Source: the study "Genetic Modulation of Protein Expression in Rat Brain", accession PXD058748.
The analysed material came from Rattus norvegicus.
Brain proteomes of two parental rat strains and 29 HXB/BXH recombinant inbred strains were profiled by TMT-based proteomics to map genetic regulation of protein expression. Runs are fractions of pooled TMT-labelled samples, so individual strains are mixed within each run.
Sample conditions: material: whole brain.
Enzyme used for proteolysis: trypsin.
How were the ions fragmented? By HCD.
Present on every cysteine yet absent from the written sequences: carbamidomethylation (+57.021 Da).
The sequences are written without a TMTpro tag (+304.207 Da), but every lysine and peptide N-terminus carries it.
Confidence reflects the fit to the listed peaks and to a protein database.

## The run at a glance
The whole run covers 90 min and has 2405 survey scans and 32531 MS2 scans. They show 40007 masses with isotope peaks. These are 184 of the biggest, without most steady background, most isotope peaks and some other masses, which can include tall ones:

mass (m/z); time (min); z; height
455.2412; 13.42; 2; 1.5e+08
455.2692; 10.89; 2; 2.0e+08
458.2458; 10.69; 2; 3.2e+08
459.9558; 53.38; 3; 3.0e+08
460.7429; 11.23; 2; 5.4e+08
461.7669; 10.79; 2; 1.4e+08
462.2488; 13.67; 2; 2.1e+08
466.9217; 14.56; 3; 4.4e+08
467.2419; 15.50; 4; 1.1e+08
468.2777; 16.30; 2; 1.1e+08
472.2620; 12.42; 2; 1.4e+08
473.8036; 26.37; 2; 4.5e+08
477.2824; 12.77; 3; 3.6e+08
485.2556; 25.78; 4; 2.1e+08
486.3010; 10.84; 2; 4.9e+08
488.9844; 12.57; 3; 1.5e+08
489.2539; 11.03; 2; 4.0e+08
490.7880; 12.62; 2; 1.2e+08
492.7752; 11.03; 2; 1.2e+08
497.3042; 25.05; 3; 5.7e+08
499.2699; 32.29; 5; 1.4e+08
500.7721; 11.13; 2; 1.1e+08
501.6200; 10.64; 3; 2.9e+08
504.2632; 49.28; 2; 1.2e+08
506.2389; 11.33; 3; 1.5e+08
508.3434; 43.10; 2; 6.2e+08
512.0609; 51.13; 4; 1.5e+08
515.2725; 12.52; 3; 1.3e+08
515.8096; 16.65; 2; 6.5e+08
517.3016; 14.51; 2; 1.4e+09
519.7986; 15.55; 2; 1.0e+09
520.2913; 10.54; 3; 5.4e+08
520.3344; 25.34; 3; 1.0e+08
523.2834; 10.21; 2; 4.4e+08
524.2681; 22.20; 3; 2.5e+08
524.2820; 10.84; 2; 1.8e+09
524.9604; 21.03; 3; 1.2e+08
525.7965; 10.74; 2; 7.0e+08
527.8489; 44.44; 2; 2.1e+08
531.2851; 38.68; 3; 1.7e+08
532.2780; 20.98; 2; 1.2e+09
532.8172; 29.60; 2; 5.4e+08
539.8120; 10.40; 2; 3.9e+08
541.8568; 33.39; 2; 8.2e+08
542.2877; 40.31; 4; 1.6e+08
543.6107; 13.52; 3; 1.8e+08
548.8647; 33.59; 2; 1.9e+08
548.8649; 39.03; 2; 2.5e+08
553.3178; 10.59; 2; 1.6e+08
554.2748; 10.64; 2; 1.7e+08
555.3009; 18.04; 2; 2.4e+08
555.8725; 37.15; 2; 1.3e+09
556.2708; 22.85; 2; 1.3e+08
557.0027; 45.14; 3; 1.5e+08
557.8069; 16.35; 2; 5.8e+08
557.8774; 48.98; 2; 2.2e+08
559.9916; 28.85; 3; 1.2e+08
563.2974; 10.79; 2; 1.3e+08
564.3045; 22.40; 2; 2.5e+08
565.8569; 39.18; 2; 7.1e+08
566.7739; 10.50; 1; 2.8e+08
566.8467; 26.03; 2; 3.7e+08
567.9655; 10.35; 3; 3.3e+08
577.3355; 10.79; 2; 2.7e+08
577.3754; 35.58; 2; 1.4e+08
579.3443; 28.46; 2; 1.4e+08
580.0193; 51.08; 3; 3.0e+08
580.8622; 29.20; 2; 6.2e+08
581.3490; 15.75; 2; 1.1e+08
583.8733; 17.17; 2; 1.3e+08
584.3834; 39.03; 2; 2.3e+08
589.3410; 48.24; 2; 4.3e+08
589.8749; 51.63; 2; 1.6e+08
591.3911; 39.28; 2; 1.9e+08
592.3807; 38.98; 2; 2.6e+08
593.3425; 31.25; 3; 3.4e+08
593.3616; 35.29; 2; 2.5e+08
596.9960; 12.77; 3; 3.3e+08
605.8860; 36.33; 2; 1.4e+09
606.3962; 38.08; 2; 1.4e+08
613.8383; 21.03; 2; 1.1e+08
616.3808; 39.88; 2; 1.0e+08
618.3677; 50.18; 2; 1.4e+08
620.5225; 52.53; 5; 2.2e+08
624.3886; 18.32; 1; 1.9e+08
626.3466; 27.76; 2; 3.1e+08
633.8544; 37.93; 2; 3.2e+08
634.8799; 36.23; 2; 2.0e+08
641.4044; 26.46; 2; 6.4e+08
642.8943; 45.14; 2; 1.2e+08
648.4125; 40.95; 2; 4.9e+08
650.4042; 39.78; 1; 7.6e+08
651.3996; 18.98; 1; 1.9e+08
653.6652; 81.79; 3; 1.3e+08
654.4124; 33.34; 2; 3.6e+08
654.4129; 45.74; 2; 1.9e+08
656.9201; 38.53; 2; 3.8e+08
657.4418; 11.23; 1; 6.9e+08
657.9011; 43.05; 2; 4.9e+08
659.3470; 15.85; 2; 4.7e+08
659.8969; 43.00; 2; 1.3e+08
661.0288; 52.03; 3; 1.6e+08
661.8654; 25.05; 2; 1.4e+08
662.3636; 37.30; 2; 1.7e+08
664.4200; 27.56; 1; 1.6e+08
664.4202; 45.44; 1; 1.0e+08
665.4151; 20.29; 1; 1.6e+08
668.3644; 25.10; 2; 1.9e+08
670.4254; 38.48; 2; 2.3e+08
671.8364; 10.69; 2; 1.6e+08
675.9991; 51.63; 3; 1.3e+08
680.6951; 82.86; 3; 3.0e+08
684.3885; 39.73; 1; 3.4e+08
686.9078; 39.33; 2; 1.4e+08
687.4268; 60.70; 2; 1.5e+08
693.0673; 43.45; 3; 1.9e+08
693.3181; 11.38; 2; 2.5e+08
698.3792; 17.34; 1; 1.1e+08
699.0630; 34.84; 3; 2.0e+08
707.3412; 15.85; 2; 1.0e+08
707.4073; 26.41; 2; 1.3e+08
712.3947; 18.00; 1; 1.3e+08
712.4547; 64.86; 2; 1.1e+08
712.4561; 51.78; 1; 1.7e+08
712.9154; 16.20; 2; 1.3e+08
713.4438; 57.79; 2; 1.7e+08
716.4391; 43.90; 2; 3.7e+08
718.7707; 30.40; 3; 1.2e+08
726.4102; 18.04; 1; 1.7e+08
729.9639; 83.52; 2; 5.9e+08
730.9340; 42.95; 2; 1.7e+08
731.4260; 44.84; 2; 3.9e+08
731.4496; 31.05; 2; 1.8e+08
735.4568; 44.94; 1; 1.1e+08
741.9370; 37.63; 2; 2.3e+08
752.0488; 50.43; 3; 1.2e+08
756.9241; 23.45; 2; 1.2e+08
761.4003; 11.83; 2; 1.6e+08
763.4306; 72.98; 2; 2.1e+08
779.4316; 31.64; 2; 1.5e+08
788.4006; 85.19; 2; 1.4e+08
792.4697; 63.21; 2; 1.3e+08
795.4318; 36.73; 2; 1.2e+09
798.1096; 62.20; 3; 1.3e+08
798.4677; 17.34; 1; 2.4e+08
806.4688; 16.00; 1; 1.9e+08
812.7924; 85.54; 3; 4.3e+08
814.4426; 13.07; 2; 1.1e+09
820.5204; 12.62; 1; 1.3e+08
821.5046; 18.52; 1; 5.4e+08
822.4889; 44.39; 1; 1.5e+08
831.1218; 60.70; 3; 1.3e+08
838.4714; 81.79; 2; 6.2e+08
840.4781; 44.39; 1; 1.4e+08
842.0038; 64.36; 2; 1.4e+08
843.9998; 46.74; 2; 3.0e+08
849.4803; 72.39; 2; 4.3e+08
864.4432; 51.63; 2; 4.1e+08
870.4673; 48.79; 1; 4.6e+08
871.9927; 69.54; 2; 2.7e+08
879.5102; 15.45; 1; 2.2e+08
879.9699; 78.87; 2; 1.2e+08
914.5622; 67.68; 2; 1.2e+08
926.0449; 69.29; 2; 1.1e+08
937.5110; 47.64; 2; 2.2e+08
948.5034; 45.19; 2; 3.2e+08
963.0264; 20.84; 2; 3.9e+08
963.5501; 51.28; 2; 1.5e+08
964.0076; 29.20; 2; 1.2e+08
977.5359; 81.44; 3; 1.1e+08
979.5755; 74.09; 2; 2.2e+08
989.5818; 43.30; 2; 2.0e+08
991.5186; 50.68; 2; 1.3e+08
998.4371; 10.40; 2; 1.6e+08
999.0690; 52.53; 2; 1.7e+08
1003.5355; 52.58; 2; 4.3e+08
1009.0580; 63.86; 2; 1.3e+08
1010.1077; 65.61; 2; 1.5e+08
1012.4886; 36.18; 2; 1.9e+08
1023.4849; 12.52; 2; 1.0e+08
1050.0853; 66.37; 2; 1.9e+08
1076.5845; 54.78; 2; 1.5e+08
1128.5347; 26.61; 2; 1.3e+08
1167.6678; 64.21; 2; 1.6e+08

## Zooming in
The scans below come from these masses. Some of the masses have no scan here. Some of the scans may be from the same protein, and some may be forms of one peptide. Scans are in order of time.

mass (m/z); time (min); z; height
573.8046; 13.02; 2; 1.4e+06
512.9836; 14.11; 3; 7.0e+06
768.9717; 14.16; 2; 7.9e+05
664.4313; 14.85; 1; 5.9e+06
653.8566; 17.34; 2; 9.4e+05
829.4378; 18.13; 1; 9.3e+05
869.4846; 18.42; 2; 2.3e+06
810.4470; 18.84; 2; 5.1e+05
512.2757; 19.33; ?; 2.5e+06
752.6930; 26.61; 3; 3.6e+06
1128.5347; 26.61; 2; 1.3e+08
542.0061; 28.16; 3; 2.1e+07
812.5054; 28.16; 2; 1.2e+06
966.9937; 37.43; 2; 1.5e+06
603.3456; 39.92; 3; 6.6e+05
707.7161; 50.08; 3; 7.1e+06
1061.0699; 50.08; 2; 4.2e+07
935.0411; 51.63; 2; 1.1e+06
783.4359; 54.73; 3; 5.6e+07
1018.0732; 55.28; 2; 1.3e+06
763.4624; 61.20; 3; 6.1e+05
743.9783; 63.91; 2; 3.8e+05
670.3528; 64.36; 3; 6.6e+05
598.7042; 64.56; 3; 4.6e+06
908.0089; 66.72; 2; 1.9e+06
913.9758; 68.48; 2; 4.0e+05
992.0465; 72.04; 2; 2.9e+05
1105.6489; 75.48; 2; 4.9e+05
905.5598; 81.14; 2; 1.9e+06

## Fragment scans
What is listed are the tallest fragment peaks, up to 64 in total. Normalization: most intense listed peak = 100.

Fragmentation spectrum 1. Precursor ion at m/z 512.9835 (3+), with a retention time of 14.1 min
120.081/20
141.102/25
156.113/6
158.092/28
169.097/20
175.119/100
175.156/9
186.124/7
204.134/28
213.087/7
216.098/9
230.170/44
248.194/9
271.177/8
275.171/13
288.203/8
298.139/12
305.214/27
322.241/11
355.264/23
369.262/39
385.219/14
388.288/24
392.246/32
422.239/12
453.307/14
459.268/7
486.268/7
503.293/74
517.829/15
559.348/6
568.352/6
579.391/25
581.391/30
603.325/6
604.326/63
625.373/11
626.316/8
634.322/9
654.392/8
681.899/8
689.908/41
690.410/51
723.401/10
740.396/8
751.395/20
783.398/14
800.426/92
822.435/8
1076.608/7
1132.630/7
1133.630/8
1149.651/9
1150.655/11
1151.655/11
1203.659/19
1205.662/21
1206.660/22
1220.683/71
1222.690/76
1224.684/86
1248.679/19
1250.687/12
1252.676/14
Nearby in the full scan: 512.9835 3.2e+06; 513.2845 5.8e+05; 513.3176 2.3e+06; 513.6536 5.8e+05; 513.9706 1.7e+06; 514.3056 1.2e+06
Peptide call: KPAETNLR (99%)
Peak annotations: 175.119 = y1; 288.203 = y2; 503.293 = y4; 800.426 = y7; 369.262 = b1²⁺; 453.307 = b3²⁺; 517.829 = b4²⁺; 568.352 = b5²⁺; 625.373 = b6²⁺; 158.092 = y1-NH3; 271.177 = y2-NH3; 385.219 = y3-NH3; 486.268 = y4-NH3; 783.398 = y7-NH3; 559.348 = b5-H2O²⁺; 298.139 = int(PAE); 626.316 = int(PAETNL); 305.214 = tag ion

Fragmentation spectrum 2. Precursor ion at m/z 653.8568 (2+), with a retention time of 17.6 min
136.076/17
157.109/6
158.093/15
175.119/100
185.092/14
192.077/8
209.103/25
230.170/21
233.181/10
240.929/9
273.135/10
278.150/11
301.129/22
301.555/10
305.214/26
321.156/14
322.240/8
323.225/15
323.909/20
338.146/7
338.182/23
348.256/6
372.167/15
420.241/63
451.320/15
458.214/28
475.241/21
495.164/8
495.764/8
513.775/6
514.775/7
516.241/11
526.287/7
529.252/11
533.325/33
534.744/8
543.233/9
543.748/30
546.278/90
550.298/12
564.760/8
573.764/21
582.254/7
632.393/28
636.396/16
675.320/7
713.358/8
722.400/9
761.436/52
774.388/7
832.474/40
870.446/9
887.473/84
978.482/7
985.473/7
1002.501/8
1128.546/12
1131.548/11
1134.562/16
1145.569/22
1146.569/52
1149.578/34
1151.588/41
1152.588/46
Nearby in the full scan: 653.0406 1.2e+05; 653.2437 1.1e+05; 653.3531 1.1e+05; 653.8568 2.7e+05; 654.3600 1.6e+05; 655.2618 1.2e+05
Peptide call: DIVEAHYR (99%)
Peak annotations: 175.119 = y1; 338.182 = y2; 475.241 = y3; 546.278 = y4; 675.320 = y5; 774.388 = y6; 887.473 = y7; 420.241 = b1; 533.325 = b2; 632.393 = b3; 761.436 = b4; 832.474 = b5; 157.109 = y1-H2O; 158.093 = y1-NH3; 321.156 = y2-NH3; 458.214 = y3-NH3; 529.252 = y4-NH3; 870.446 = y7-NH3; 209.103 = int(AH); 273.135 = int(HY-CO); 301.129 = int(HY); 338.146 = int(EAH); 372.167 = int(AHY); 136.076 = Imm-Y; 305.214 = tag ion

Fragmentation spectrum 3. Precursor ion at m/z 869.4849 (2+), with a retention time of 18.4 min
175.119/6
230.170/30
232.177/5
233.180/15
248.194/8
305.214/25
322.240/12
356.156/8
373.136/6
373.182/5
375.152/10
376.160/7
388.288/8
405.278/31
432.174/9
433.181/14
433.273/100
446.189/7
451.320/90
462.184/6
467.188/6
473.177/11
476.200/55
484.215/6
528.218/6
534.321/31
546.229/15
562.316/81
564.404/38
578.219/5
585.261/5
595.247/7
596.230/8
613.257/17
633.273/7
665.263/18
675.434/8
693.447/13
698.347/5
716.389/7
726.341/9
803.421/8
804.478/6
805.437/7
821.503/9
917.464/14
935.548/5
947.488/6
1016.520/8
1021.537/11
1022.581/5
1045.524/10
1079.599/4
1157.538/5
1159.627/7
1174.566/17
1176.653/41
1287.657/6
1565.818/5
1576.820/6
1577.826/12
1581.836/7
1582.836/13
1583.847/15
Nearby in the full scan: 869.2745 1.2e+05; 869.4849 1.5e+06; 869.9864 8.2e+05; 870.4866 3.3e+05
Peptide call: QEPGSNQEIK (99%)
Peak annotations: 451.320 = y1; 564.404 = y2; 693.447 = y3; 821.503 = y4; 935.548 = y5; 1022.581 = y6; 1079.599 = y7; 1176.653 = y8; 433.273 = b1; 562.316 = b2; 716.389 = b4; 803.421 = b5; 917.464 = b6; 1045.524 = b7; 1174.566 = b8; 1287.657 = b9; 675.434 = y3-H2O; 804.478 = y4-NH3; 1159.627 = y8-NH3; 1157.538 = b8-NH3; 405.278 = a1; 534.321 = a2; 356.156 = int(PGSN); 484.215 = int(PGSNQ); 613.257 = int(PGSNQE); 305.214 = tag ion

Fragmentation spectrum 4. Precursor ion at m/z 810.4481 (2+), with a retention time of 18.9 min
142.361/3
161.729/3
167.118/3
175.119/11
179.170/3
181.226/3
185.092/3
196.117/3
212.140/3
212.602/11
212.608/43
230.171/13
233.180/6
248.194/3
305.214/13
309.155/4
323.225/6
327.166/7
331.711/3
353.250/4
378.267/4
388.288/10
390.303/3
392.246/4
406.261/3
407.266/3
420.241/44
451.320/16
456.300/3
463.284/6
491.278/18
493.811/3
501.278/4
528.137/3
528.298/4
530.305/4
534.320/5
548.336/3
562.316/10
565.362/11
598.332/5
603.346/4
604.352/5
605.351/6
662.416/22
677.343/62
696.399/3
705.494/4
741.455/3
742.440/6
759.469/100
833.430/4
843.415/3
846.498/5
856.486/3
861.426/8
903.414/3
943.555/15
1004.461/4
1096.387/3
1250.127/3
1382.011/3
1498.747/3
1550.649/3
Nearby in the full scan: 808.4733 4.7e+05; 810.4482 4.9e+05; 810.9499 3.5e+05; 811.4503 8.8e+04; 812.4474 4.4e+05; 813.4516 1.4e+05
Peptide call: DAADPSPPNK (99%)
Peak annotations: 451.320 = y1; 565.362 = y2; 662.416 = y3; 759.469 = y4; 846.498 = y5; 943.555 = y6; 420.241 = b1; 491.278 = b2; 562.316 = b3; 677.343 = b4; 861.426 = b6; 548.336 = y2-NH3; 741.455 = y4-H2O; 742.440 = y4-NH3; 843.415 = b6-H2O; 392.246 = a1; 463.284 = a2; 534.320 = a3; 833.430 = a6; 185.092 = int(PS); 309.155 = int(PPN); 305.214 = tag ion

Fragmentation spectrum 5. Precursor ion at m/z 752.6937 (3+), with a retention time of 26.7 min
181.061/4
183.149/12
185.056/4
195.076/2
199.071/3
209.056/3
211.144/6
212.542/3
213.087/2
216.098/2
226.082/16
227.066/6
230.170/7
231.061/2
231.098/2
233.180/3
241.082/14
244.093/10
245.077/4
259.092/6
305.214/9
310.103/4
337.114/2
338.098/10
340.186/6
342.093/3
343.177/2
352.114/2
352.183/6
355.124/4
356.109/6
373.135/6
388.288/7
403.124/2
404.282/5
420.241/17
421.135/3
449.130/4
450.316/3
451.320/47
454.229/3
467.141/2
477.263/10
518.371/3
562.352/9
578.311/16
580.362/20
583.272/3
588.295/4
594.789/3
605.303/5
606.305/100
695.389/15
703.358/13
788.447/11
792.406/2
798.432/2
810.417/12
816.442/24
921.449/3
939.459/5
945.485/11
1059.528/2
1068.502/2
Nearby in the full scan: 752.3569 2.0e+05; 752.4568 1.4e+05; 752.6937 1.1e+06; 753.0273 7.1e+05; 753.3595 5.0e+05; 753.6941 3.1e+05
Peptide call: DGEPIENEEEDDEK (99%)
Peak annotations: 451.320 = y1; 580.362 = y2; 695.389 = y3; 810.417 = y4; 939.459 = y5; 1068.502 = y6; 420.241 = b1; 477.263 = b2; 606.305 = b3; 703.358 = b4; 816.442 = b5; 945.485 = b6; 1059.528 = b7; 562.352 = y2-H2O; 792.406 = y4-H2O; 921.449 = y5-H2O; 588.295 = b3-H2O; 798.432 = b5-H2O; 578.311 = a3; 788.447 = a5; 183.149 = int(PI-CO); 211.144 = int(PI); 216.098 = int(EN-CO); 226.082 = int(EN-H2O); 227.066 = int(ED-H2O); 231.061 = int(DD); 231.098 = int(EE-CO); 241.082 = int(EE-H2O); 244.093 = int(EN); 245.077 = int(ED); 259.092 = int(EE); 340.186 = int(EPI); 355.124 = int(ENE-H2O); 373.135 = int(ENE); 454.229 = int(PIEN); 583.272 = int(PIENE); 305.214 = tag ion

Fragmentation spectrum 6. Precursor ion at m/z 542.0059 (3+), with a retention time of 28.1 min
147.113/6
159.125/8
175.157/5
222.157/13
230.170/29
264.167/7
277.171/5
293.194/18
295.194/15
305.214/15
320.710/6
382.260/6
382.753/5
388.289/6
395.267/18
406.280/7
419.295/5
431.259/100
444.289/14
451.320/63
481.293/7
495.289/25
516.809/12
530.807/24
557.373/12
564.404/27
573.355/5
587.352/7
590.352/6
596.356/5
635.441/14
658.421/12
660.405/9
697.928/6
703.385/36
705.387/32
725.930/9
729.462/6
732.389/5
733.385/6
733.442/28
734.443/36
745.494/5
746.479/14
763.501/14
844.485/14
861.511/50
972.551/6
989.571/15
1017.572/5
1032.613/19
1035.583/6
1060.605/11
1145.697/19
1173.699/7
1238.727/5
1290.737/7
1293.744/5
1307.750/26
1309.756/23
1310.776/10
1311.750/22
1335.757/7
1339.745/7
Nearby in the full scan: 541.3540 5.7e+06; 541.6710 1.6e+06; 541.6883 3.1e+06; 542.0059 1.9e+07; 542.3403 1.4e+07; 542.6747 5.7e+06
Peptide call: RITADQALK (99%)
Peak annotations: 451.320 = y1; 564.404 = y2; 635.441 = y3; 763.501 = y4; 746.479 = b4; 861.511 = b5; 431.259 = b5²⁺; 989.571 = b6; 495.289 = b6²⁺; 1060.605 = b7; 530.807 = b7²⁺; 1173.699 = b8; 587.352 = b8²⁺; 745.494 = y4-H2O; 516.809 = y7-H2O²⁺; 557.373 = b2-NH3; 658.421 = b3-NH3; 729.462 = b4-NH3; 844.485 = b5-NH3; 972.551 = b6-NH3; 1032.613 = a7; 1145.697 = a8; 305.214 = tag ion

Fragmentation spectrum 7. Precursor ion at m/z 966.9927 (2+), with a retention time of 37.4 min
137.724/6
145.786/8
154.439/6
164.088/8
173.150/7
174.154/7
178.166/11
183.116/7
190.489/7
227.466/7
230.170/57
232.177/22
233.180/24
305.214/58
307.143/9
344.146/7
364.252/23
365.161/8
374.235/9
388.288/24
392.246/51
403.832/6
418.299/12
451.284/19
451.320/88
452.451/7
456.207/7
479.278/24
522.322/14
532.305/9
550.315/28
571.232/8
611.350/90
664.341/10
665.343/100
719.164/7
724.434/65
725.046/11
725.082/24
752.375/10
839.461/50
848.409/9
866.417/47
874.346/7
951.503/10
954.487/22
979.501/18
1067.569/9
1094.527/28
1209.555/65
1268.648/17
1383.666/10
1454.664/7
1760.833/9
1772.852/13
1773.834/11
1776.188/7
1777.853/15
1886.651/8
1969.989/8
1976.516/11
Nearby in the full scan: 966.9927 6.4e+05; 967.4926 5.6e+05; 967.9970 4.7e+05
Peptide call: SSADSNLDDICK (99%)
Peak annotations: 451.320 = y1; 611.350 = y2; 724.434 = y3; 839.461 = y4; 954.487 = y5; 1067.569 = y6; 1268.648 = y8; 1383.666 = y9; 392.246 = b1; 479.278 = b2; 550.315 = b3; 665.343 = b4; 752.375 = b5; 866.417 = b6; 979.501 = b7; 1094.527 = b8; 1209.555 = b9; 532.305 = b3-H2O; 848.409 = b6-H2O; 364.252 = a1; 451.284 = a2; 522.322 = a3; 951.503 = a7; 344.146 = int(LDD); 305.214 = tag ion

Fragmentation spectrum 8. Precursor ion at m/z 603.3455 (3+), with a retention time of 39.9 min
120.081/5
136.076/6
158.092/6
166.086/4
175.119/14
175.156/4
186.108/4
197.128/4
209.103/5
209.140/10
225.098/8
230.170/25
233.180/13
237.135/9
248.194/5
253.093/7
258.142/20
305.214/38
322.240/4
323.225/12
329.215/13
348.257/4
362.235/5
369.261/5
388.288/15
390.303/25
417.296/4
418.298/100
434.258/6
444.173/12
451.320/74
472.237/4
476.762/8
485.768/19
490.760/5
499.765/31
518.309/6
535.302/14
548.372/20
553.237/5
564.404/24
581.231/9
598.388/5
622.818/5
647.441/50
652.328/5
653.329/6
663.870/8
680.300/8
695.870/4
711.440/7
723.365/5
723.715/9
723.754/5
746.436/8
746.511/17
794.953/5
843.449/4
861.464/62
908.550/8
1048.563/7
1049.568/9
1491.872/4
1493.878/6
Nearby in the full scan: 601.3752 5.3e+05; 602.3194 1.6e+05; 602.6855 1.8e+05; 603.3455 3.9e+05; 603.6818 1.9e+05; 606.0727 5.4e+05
Peptide call: LPSGSDHVM[Oxidation]LK (99%)
Peak annotations: 451.320 = y1; 564.404 = y2; 711.440 = y3; 695.870 = y10²⁺; 418.298 = b1; 746.436 = b5; 861.464 = b6; 499.765 = b7²⁺; 622.818 = b9²⁺; 647.441 = y3-CH4SO; 746.511 = y4-CH4SO; 663.870 = y10-CH4SO²⁺; 843.449 = b6-H2O; 490.760 = b7-H2O²⁺; 390.303 = a1; 209.140 = int(HV-CO); 225.098 = int(DH-CO); 237.135 = int(HV); 253.093 = int(DH); 444.173 = int(PSGSD); 581.231 = int(PSGSDH); 305.214 = tag ion

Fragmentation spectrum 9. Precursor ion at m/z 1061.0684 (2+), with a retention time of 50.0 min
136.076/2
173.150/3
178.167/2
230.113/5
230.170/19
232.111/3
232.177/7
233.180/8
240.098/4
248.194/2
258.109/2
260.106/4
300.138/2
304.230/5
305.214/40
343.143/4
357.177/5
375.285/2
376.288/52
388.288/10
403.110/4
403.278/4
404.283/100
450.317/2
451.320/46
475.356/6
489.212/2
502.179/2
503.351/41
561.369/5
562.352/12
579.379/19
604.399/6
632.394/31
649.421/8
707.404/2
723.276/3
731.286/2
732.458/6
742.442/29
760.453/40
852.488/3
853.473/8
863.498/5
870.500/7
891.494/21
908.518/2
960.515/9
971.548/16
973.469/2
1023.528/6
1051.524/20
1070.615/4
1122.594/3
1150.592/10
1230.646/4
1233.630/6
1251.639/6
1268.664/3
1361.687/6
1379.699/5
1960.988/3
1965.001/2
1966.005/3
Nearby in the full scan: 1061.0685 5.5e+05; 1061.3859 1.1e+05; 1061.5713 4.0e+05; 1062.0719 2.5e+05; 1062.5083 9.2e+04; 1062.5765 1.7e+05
Peptide call: VVEQMCVTQYQK (99%)
Peak annotations: 451.320 = y1; 579.379 = y2; 742.442 = y3; 870.500 = y4; 971.548 = y5; 1070.615 = y6; 1230.646 = y7; 1361.687 = y8; 404.283 = b1; 503.351 = b2; 632.394 = b3; 760.453 = b4; 891.494 = b5; 1051.524 = b6; 1150.592 = b7; 1251.639 = b8; 1379.699 = b9; 561.369 = y2-H2O; 562.352 = y2-NH3; 852.488 = y4-H2O; 853.473 = y4-NH3; 1233.630 = b8-H2O; 376.288 = a1; 475.356 = a2; 604.399 = a3; 732.458 = a4; 863.498 = a5; 1023.528 = a6; 1122.594 = a7; 230.113 = int(TQ); 232.111 = int(QM-CO); 240.098 = int(EQ-H2O); 258.109 = int(EQ); 260.106 = int(QM); 357.177 = int(VEQ); 489.212 = int(CVTQ); 136.076 = Imm-Y; 305.214 = tag ion

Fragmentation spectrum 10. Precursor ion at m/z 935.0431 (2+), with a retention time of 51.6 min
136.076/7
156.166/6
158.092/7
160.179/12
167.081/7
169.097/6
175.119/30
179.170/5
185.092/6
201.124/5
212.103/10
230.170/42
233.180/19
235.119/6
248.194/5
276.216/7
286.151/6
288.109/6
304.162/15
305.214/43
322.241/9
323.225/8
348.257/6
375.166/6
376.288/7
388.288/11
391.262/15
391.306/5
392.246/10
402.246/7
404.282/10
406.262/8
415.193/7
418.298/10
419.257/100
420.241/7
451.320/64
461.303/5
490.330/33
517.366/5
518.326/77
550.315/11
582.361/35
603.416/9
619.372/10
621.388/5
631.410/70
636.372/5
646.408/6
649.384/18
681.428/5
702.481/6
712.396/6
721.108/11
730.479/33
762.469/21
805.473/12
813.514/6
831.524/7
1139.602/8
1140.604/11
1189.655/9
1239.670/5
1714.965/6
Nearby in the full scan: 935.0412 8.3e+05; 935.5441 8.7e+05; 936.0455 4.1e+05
Peptide call: NVLVTENNVMK (99%)
Peak annotations: 451.320 = y1; 582.361 = y2; 681.428 = y3; 1139.602 = y7; 419.257 = b1; 518.326 = b2; 631.410 = b3; 730.479 = b4; 831.524 = b5; 813.514 = b5-H2O; 391.262 = a1; 490.330 = a2; 603.416 = a3; 702.481 = a4; 201.124 = int(VT); 305.214 = tag ion

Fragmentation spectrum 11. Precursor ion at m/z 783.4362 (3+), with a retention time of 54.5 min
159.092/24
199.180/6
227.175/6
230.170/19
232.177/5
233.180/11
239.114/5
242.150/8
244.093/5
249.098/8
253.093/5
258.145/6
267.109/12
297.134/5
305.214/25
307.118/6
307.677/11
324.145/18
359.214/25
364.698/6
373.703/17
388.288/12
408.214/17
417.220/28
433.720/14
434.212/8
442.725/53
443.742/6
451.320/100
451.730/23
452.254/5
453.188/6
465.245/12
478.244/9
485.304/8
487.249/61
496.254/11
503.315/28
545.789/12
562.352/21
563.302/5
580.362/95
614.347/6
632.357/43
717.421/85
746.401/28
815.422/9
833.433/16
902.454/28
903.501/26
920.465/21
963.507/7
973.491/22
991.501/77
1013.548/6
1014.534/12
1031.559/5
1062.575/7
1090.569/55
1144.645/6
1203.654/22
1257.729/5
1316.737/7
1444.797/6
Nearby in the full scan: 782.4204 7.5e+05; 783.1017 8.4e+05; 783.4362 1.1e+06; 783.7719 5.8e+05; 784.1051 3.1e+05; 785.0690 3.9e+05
Peptide call: NQQASAQGPQIPGSTQK (75%)
Peak annotations: 451.320 = y1; 1316.737 = y10; 1444.797 = y11; 746.401 = b4; 833.433 = b5; 562.352 = y2-NH3; 903.501 = y6-H2O; 452.254 = y6-H2O²⁺; 1144.645 = y8-H2O; 815.422 = b5-H2O; 1014.534 = b7-H2O; 305.214 = tag ion

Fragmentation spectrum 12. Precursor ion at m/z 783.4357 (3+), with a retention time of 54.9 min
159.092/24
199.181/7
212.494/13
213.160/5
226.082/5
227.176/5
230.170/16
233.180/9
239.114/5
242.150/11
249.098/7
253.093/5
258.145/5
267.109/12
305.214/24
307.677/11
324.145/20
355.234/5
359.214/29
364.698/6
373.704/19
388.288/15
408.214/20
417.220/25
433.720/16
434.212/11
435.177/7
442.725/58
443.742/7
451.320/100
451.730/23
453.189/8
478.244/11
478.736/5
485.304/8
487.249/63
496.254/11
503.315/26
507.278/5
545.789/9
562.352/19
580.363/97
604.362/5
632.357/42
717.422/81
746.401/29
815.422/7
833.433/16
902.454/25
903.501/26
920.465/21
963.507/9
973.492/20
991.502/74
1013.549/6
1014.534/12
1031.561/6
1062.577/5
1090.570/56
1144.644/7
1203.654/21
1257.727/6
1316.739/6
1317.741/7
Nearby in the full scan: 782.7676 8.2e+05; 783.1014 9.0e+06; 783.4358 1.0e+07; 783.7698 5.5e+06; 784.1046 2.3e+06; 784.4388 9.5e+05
Peptide call: NQQASAQGPQIPGSTQK (65%)
Peak annotations: 451.320 = y1; 1316.739 = y10; 746.401 = b4; 833.433 = b5; 562.352 = y2-NH3; 1144.644 = y8-H2O; 815.422 = b5-H2O; 1014.534 = b7-H2O; 305.214 = tag ion; 1317.741 = y10 M+1

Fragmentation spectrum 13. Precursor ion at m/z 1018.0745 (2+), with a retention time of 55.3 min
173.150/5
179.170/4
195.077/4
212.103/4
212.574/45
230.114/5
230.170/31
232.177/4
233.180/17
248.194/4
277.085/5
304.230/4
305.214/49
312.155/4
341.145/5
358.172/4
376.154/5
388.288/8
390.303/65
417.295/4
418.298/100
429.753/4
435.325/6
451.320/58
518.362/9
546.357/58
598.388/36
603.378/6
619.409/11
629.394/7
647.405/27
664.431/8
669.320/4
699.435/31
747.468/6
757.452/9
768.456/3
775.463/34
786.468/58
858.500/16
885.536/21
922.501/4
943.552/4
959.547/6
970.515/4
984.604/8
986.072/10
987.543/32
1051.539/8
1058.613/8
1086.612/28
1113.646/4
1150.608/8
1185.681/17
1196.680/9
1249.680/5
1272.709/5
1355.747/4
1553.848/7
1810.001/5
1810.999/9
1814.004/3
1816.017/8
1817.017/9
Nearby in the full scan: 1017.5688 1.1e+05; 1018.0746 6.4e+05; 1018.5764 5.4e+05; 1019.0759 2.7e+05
Peptide call: IQTQM[Oxidation]EVVSTFK (99%)
Peak annotations: 451.320 = y1; 598.388 = y2; 699.435 = y3; 786.468 = y4; 885.536 = y5; 984.604 = y6; 1113.646 = y7; 418.298 = b1; 546.357 = b2; 647.405 = b3; 775.463 = b4; 922.501 = b5; 1051.539 = b6; 1150.608 = b7; 1249.680 = b8; 768.456 = y4-H2O; 1196.680 = y8-CH4SO; 1553.848 = y11-CH4SO; 629.394 = b3-H2O; 757.452 = b4-H2O; 858.500 = b5-CH4SO; 987.543 = b6-CH4SO; 1086.612 = b7-CH4SO; 1185.681 = b8-CH4SO; 1272.709 = b9-CH4SO; 390.303 = a1; 518.362 = a2; 619.409 = a3; 747.468 = a4; 986.072 = prec-CH4SO²⁺; 212.103 = int(QT-H2O); 230.114 = int(QT); 277.085 = int(M[Oxidation]E); 358.172 = int(QTQ); 376.154 = int(M[Oxidation]EV); 305.214 = tag ion

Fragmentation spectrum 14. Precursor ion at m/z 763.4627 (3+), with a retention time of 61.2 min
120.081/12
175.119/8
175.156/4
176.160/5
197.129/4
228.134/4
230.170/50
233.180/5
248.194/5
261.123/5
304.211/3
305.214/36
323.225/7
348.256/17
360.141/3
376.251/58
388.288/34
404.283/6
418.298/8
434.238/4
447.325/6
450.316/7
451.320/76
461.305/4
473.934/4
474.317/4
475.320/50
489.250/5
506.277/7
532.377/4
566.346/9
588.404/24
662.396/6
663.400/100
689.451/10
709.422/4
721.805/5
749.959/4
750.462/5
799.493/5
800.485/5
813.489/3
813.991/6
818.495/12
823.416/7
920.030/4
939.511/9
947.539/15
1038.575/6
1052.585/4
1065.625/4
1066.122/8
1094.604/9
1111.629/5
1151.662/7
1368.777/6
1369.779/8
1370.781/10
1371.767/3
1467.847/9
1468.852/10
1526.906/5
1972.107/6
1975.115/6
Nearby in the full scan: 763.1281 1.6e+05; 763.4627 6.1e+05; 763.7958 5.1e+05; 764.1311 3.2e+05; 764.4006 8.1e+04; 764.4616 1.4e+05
Peptide call: AVITEEFKVPDK (99%)
Peak annotations: 451.320 = y1; 566.346 = y2; 663.400 = y3; 376.251 = b1; 475.320 = b2; 588.404 = b3; 689.451 = b4; 818.495 = b5; 947.539 = b6; 1094.604 = b7; 1526.906 = b8; 813.489 = b9²⁺; 800.485 = b5-H2O; 348.256 = a1; 447.325 = a2; 197.129 = int(VP); 360.141 = int(TEE); 532.377 = int(KV); 709.422 = int(EFK); 120.081 = Imm-F; 305.214 = tag ion; 813.991 = b9²⁺ M+1

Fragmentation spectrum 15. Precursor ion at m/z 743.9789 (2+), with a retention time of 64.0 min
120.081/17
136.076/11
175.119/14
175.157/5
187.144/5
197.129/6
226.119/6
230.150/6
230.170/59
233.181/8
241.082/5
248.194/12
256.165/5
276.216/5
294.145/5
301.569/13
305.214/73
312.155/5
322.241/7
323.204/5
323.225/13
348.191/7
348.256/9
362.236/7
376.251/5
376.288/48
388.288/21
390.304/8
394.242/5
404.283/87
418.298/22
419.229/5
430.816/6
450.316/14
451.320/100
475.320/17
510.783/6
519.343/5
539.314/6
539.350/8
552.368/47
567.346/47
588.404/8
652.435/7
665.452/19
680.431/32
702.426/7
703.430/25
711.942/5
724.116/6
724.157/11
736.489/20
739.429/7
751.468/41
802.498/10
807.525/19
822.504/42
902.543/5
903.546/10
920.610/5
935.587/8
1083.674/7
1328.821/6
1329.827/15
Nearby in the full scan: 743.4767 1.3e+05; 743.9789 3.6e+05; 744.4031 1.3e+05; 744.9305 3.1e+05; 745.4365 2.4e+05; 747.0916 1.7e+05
Peptide call: VYLAAITK (99%)
Peak annotations: 451.320 = y1; 552.368 = y2; 665.452 = y3; 736.489 = y4; 807.525 = y5; 920.610 = y6; 1083.674 = y7; 404.283 = b1; 567.346 = b2; 680.431 = b3; 751.468 = b4; 822.504 = b5; 935.587 = b6; 376.288 = a1; 539.350 = a2; 652.435 = a3; 256.165 = int(LAA); 348.191 = int(YLA); 419.229 = int(YLAA); 136.076 = Imm-Y; 305.214 = tag ion

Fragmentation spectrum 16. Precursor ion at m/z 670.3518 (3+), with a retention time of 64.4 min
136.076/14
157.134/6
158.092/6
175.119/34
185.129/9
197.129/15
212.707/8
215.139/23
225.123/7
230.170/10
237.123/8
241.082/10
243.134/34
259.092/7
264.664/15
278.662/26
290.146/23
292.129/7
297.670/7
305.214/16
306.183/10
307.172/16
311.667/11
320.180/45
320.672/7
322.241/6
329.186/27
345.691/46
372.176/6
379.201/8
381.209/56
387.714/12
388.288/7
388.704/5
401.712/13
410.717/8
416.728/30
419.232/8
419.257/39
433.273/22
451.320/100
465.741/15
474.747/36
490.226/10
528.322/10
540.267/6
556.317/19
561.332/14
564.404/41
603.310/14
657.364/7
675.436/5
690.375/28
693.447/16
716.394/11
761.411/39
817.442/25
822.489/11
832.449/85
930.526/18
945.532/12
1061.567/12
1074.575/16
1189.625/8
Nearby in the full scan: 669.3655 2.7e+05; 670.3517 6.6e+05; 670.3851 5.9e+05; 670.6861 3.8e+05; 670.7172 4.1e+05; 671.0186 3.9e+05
Peptide call: NHTYQMLTLLAEDR (99%)
Peak annotations: 175.119 = y1; 290.146 = y2; 490.226 = y4; 603.310 = y5; 716.394 = y6; 817.442 = y7; 930.526 = y8; 1061.567 = y9; 1189.625 = y10; 419.257 = b1; 556.317 = b2; 278.662 = b2²⁺; 657.364 = b3; 329.186 = b3²⁺; 410.717 = b4²⁺; 474.747 = b5²⁺; 540.267 = b6²⁺; 158.092 = y1-NH3; 320.180 = b3-H2O²⁺; 320.672 = b3-NH3²⁺; 401.712 = b4-H2O²⁺; 465.741 = b5-H2O²⁺; 528.322 = a2; 136.076 = Imm-Y; 305.214 = tag ion

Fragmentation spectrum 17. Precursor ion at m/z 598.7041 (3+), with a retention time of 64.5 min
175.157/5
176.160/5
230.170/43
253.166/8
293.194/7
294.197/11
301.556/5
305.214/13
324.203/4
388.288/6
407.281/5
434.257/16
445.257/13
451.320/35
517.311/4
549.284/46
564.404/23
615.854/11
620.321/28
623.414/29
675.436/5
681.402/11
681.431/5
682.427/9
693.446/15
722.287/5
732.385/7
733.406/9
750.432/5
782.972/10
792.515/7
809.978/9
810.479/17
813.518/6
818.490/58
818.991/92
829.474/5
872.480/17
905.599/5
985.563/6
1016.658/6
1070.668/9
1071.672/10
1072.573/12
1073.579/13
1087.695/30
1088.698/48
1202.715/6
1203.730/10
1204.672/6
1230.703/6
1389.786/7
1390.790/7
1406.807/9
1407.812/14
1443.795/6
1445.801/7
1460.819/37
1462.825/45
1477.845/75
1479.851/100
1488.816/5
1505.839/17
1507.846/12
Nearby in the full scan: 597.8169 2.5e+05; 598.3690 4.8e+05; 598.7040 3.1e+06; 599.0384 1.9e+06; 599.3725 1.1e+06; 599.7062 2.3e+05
Peptide call: EDALRLVELK (99%)
Peak annotations: 451.320 = y1; 564.404 = y2; 693.446 = y3; 792.515 = y4; 905.599 = y5; 623.414 = y8²⁺; 434.257 = b1; 549.284 = b2; 620.321 = b3; 733.406 = b4; 445.257 = b5²⁺; 1230.703 = b8; 615.854 = b8²⁺; 675.436 = y3-H2O; 872.480 = b5-NH3; 985.563 = b6-NH3; 305.214 = tag ion

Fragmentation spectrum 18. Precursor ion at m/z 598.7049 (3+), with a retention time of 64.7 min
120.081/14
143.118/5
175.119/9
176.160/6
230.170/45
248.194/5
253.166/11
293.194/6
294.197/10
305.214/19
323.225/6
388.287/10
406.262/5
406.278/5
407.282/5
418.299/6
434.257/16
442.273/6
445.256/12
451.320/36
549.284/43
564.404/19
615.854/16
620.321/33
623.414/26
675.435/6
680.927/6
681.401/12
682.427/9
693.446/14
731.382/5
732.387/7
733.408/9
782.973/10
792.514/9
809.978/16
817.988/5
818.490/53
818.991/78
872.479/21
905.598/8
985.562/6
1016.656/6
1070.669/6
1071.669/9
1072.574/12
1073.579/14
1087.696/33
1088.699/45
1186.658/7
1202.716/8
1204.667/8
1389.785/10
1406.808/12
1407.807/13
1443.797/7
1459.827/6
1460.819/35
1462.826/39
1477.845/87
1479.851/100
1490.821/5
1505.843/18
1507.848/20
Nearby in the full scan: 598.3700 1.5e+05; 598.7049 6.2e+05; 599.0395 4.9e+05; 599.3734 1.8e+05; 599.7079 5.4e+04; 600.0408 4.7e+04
Same precursor as scan 17 and at about the same time. Shared peaks include that scan's b5²⁺, b8²⁺, y1, y2, y3, y4, y5 and y8²⁺.
Peptide call: EDALRLVELK (99%)
Peak annotations: 451.320 = y1; 564.404 = y2; 693.446 = y3; 792.514 = y4; 905.598 = y5; 623.414 = y8²⁺; 680.927 = y9²⁺; 434.257 = b1; 549.284 = b2; 620.321 = b3; 733.408 = b4; 445.256 = b5²⁺; 615.854 = b8²⁺; 675.435 = y3-H2O; 872.479 = b5-NH3; 985.562 = b6-NH3; 406.262 = a1; 305.214 = tag ion

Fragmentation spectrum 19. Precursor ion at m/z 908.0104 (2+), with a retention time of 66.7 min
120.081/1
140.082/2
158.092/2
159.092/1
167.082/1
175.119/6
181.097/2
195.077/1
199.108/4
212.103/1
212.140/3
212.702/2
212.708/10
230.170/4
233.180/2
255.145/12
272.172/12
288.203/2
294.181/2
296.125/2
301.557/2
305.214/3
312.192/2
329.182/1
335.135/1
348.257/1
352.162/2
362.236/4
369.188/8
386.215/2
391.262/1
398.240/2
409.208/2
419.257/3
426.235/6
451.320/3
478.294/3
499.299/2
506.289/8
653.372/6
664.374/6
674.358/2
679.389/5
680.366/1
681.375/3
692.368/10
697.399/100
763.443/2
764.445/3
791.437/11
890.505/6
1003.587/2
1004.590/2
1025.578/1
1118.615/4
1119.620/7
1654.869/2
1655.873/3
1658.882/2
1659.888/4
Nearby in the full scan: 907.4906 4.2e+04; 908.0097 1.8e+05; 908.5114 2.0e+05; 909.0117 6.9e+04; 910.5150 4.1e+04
Peptide call: GGSWVVIDPTINPR (99%)
Peak annotations: 175.119 = y1; 272.172 = y2; 386.215 = y3; 499.299 = y4; 697.399 = y6; 362.236 = b1; 419.257 = b2; 506.289 = b3; 692.368 = b4; 791.437 = b5; 890.505 = b6; 1003.587 = b7; 1118.615 = b8; 158.092 = y1-NH3; 255.145 = y2-NH3; 369.188 = y3-NH3; 679.389 = y6-H2O; 680.366 = y6-NH3; 674.358 = b4-H2O; 391.262 = a2; 478.294 = a3; 664.374 = a4; 763.443 = a5; 181.097 = int(PT-H2O); 199.108 = int(PT); 212.103 = int(NP); 294.181 = int(PTI-H2O); 312.192 = int(PTI); 329.182 = int(TIN); 426.235 = int(PTIN); 159.092 = Imm-W; 305.214 = tag ion; 1004.590 = b7 M+1

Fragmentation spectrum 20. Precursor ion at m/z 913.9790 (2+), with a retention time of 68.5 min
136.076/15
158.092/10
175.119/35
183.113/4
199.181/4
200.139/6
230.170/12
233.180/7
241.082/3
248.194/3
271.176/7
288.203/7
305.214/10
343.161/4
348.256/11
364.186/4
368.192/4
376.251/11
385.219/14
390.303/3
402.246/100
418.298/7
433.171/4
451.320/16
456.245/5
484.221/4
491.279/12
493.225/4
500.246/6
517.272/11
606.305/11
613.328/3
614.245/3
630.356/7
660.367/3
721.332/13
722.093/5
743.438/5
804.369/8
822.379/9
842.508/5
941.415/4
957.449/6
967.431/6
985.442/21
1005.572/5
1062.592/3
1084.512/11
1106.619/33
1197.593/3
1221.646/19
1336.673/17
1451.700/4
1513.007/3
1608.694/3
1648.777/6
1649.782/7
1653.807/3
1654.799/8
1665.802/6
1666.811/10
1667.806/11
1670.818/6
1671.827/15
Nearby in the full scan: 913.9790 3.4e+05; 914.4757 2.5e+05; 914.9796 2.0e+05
Peptide call: ADDDTYVILDNLR (99%)
Peak annotations: 175.119 = y1; 288.203 = y2; 402.246 = y3; 517.272 = y4; 630.356 = y5; 743.438 = y6; 842.508 = y7; 1005.572 = y8; 1106.619 = y9; 1221.646 = y10; 1336.673 = y11; 1451.700 = y12; 376.251 = b1; 491.279 = b2; 606.305 = b3; 721.332 = b4; 822.379 = b5; 985.442 = b6; 1084.512 = b7; 1197.593 = b8; 158.092 = y1-NH3; 271.176 = y2-NH3; 385.219 = y3-NH3; 500.246 = y4-NH3; 613.328 = y5-NH3; 804.369 = b5-H2O; 967.431 = b6-H2O; 348.256 = a1; 957.449 = a6; 343.161 = int(LDN); 364.186 = int(TYV); 456.245 = int(ILDN); 136.076 = Imm-Y; 305.214 = tag ion

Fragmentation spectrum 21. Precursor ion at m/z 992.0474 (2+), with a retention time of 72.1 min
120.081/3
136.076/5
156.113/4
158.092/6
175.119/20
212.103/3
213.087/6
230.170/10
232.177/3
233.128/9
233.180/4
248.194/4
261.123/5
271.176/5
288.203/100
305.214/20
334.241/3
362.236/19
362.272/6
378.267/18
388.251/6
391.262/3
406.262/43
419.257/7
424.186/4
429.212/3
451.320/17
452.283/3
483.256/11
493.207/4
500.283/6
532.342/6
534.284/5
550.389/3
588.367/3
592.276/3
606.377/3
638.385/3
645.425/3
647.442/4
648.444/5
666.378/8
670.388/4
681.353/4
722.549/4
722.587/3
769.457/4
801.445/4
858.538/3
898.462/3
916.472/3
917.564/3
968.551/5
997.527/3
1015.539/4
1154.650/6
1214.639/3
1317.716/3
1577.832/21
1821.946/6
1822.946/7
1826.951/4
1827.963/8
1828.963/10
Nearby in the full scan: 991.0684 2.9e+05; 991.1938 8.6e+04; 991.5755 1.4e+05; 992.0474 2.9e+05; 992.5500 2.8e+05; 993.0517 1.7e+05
Peptide call: TPYYSVAQVGIPDLR (99%)
Peak annotations: 175.119 = y1; 288.203 = y2; 500.283 = y4; 670.388 = y6; 769.457 = y7; 968.551 = y9; 1154.650 = y11; 1317.716 = y12; 1577.832 = y14; 406.262 = b1; 666.378 = b3; 916.472 = b5; 1015.539 = b6; 1214.639 = b8; 158.092 = y1-NH3; 271.176 = y2-NH3; 483.256 = y4-NH3; 898.462 = b5-H2O; 997.527 = b6-H2O; 378.267 = a1; 638.385 = a3; 213.087 = int(PD); 233.128 = int(PY-CO); 261.123 = int(PY); 424.186 = int(PYY); 136.076 = Imm-Y; 305.214 = tag ion

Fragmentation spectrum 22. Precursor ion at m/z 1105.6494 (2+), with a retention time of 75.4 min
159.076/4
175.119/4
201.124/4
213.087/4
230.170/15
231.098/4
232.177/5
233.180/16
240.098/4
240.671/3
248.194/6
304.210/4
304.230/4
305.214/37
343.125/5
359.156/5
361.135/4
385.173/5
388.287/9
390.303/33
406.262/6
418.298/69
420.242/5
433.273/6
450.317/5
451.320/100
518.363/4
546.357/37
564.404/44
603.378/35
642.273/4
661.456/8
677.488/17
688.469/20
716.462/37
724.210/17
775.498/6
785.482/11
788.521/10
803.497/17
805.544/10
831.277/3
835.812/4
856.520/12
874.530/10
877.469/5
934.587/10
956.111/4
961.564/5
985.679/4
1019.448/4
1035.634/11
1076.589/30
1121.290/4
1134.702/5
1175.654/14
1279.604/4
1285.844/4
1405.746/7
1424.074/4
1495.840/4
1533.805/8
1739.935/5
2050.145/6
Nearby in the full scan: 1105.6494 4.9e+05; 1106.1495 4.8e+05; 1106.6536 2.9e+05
Peptide call: LQGLSASDVTEQIIK (99%)
Peak annotations: 451.320 = y1; 564.404 = y2; 677.488 = y3; 805.544 = y4; 934.587 = y5; 1035.634 = y6; 1134.702 = y7; 418.298 = b1; 546.357 = b2; 603.378 = b3; 716.462 = b4; 803.497 = b5; 874.530 = b6; 961.564 = b7; 1076.589 = b8; 1175.654 = b9; 1405.746 = b11; 1533.805 = b12; 788.521 = y4-NH3; 785.482 = b5-H2O; 856.520 = b6-H2O; 390.303 = a1; 518.363 = a2; 688.469 = a4; 775.498 = a5; 159.076 = int(SA); 201.124 = int(LS); 213.087 = int(TE-H2O); 231.098 = int(TE); 359.156 = int(TEQ); 361.135 = int(SASD); 305.214 = tag ion

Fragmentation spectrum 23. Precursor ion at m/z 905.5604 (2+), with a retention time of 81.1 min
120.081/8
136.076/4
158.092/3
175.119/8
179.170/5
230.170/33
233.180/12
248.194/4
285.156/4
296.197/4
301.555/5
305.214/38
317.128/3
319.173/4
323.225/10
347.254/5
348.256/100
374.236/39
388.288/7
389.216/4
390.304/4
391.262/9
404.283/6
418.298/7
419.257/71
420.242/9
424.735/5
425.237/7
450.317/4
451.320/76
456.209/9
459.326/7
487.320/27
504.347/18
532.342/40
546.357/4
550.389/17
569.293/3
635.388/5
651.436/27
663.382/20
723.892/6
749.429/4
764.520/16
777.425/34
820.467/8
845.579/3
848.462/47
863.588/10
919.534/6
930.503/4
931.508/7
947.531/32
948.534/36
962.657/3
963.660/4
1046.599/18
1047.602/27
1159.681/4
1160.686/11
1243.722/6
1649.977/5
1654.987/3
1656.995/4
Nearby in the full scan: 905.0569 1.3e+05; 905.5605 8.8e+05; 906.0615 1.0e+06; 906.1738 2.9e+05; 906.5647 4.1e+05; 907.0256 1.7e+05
Peptide call: NLMNAVVLTVK (99%)
Peak annotations: 451.320 = y1; 550.389 = y2; 651.436 = y3; 764.520 = y4; 863.588 = y5; 962.657 = y6; 419.257 = b1; 532.342 = b2; 663.382 = b3; 777.425 = b4; 848.462 = b5; 947.531 = b6; 1046.599 = b7; 1159.681 = b8; 845.579 = y5-H2O; 930.503 = b6-NH3; 391.262 = a1; 504.347 = a2; 635.388 = a3; 749.429 = a4; 820.467 = a5; 919.534 = a6; 285.156 = int(NAV); 317.128 = int(MNA); 305.214 = tag ion; 948.534 = b6 M+1; 963.660 = y6 M+1

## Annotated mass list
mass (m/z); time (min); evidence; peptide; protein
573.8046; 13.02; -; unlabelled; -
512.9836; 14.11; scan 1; KPAETNLR; Glul
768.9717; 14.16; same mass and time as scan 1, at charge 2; KPAETNLR; Glul
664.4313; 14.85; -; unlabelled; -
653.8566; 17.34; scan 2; DIVEAHYR; Glul
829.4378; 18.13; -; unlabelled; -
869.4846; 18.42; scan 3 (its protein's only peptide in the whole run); QEPGSNQEIK; Gpx4 (rests on one peptide)
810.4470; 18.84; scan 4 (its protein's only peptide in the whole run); DAADPSPPNK; Wac (rests on one peptide)
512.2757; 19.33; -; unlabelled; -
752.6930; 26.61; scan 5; DGEPIENEEEDDEK; Ncam1
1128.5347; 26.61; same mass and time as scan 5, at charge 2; DGEPIENEEEDDEK; Ncam1
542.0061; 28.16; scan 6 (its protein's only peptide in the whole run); RITADQALK; Camk2g (rests on one peptide)
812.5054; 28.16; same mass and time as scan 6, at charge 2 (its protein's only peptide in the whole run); RITADQALK; Camk2g (rests on one peptide)
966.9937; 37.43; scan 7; SSADSNLDDICK; Washc5
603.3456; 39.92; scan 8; LPSGSDHVM[Oxidation]LK; Ncam1
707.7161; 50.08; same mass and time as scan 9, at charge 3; VVEQMCVTQYQK; Prnp
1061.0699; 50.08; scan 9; VVEQMCVTQYQK; Prnp
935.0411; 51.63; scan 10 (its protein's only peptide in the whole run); NVLVTENNVMK; Fgfr2 (rests on one peptide)
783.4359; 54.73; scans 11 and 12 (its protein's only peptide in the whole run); NQQASAQGPQIPGSTQK (uncertain); Phc1, if the peptide is right (rests on one peptide)
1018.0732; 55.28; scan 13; IQTQM[Oxidation]EVVSTFK; Atp2b3
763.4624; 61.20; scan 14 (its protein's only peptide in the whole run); AVITEEFKVPDK; Fubp3 (rests on one peptide)
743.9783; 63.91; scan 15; VYLAAITK; Washc5
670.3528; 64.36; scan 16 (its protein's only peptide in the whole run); NHTYQMLTLLAEDR; Fhip1b (rests on one peptide)
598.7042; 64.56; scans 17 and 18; EDALRLVELK; Pdhx
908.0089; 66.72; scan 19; GGSWVVIDPTINPR; Acaca
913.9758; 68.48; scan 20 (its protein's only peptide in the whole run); ADDDTYVILDNLR; C1galt1 (rests on one peptide)
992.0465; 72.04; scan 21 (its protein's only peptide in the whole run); TPYYSVAQVGIPDLR; Mon1a (rests on one peptide)
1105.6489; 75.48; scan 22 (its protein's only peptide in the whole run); LQGLSASDVTEQIIK; RCG46680, isoform CRA_b (A6IY09) (rests on one peptide)
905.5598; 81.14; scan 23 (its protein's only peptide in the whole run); NLMNAVVLTVK; Ctnna2 (rests on one peptide)

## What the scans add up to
- Scans 1 and 2: 2 peptides of Glutamine synthetase (Glul, P09606). These scans cover residues 107-114 and 174-181 of its 373 residues.
- Scans 5 and 8: 2 peptides of Neural cell adhesion molecule 1 (Ncam1, P13596). These scans cover residues 250-263 and 662-672 of its 858 residues.
- Scans 7 and 15: 2 peptides of WASH complex subunit 5 (Washc5, A0A8I6AFP0). These scans cover residues 177-188 and 929-936 of its 1161 residues.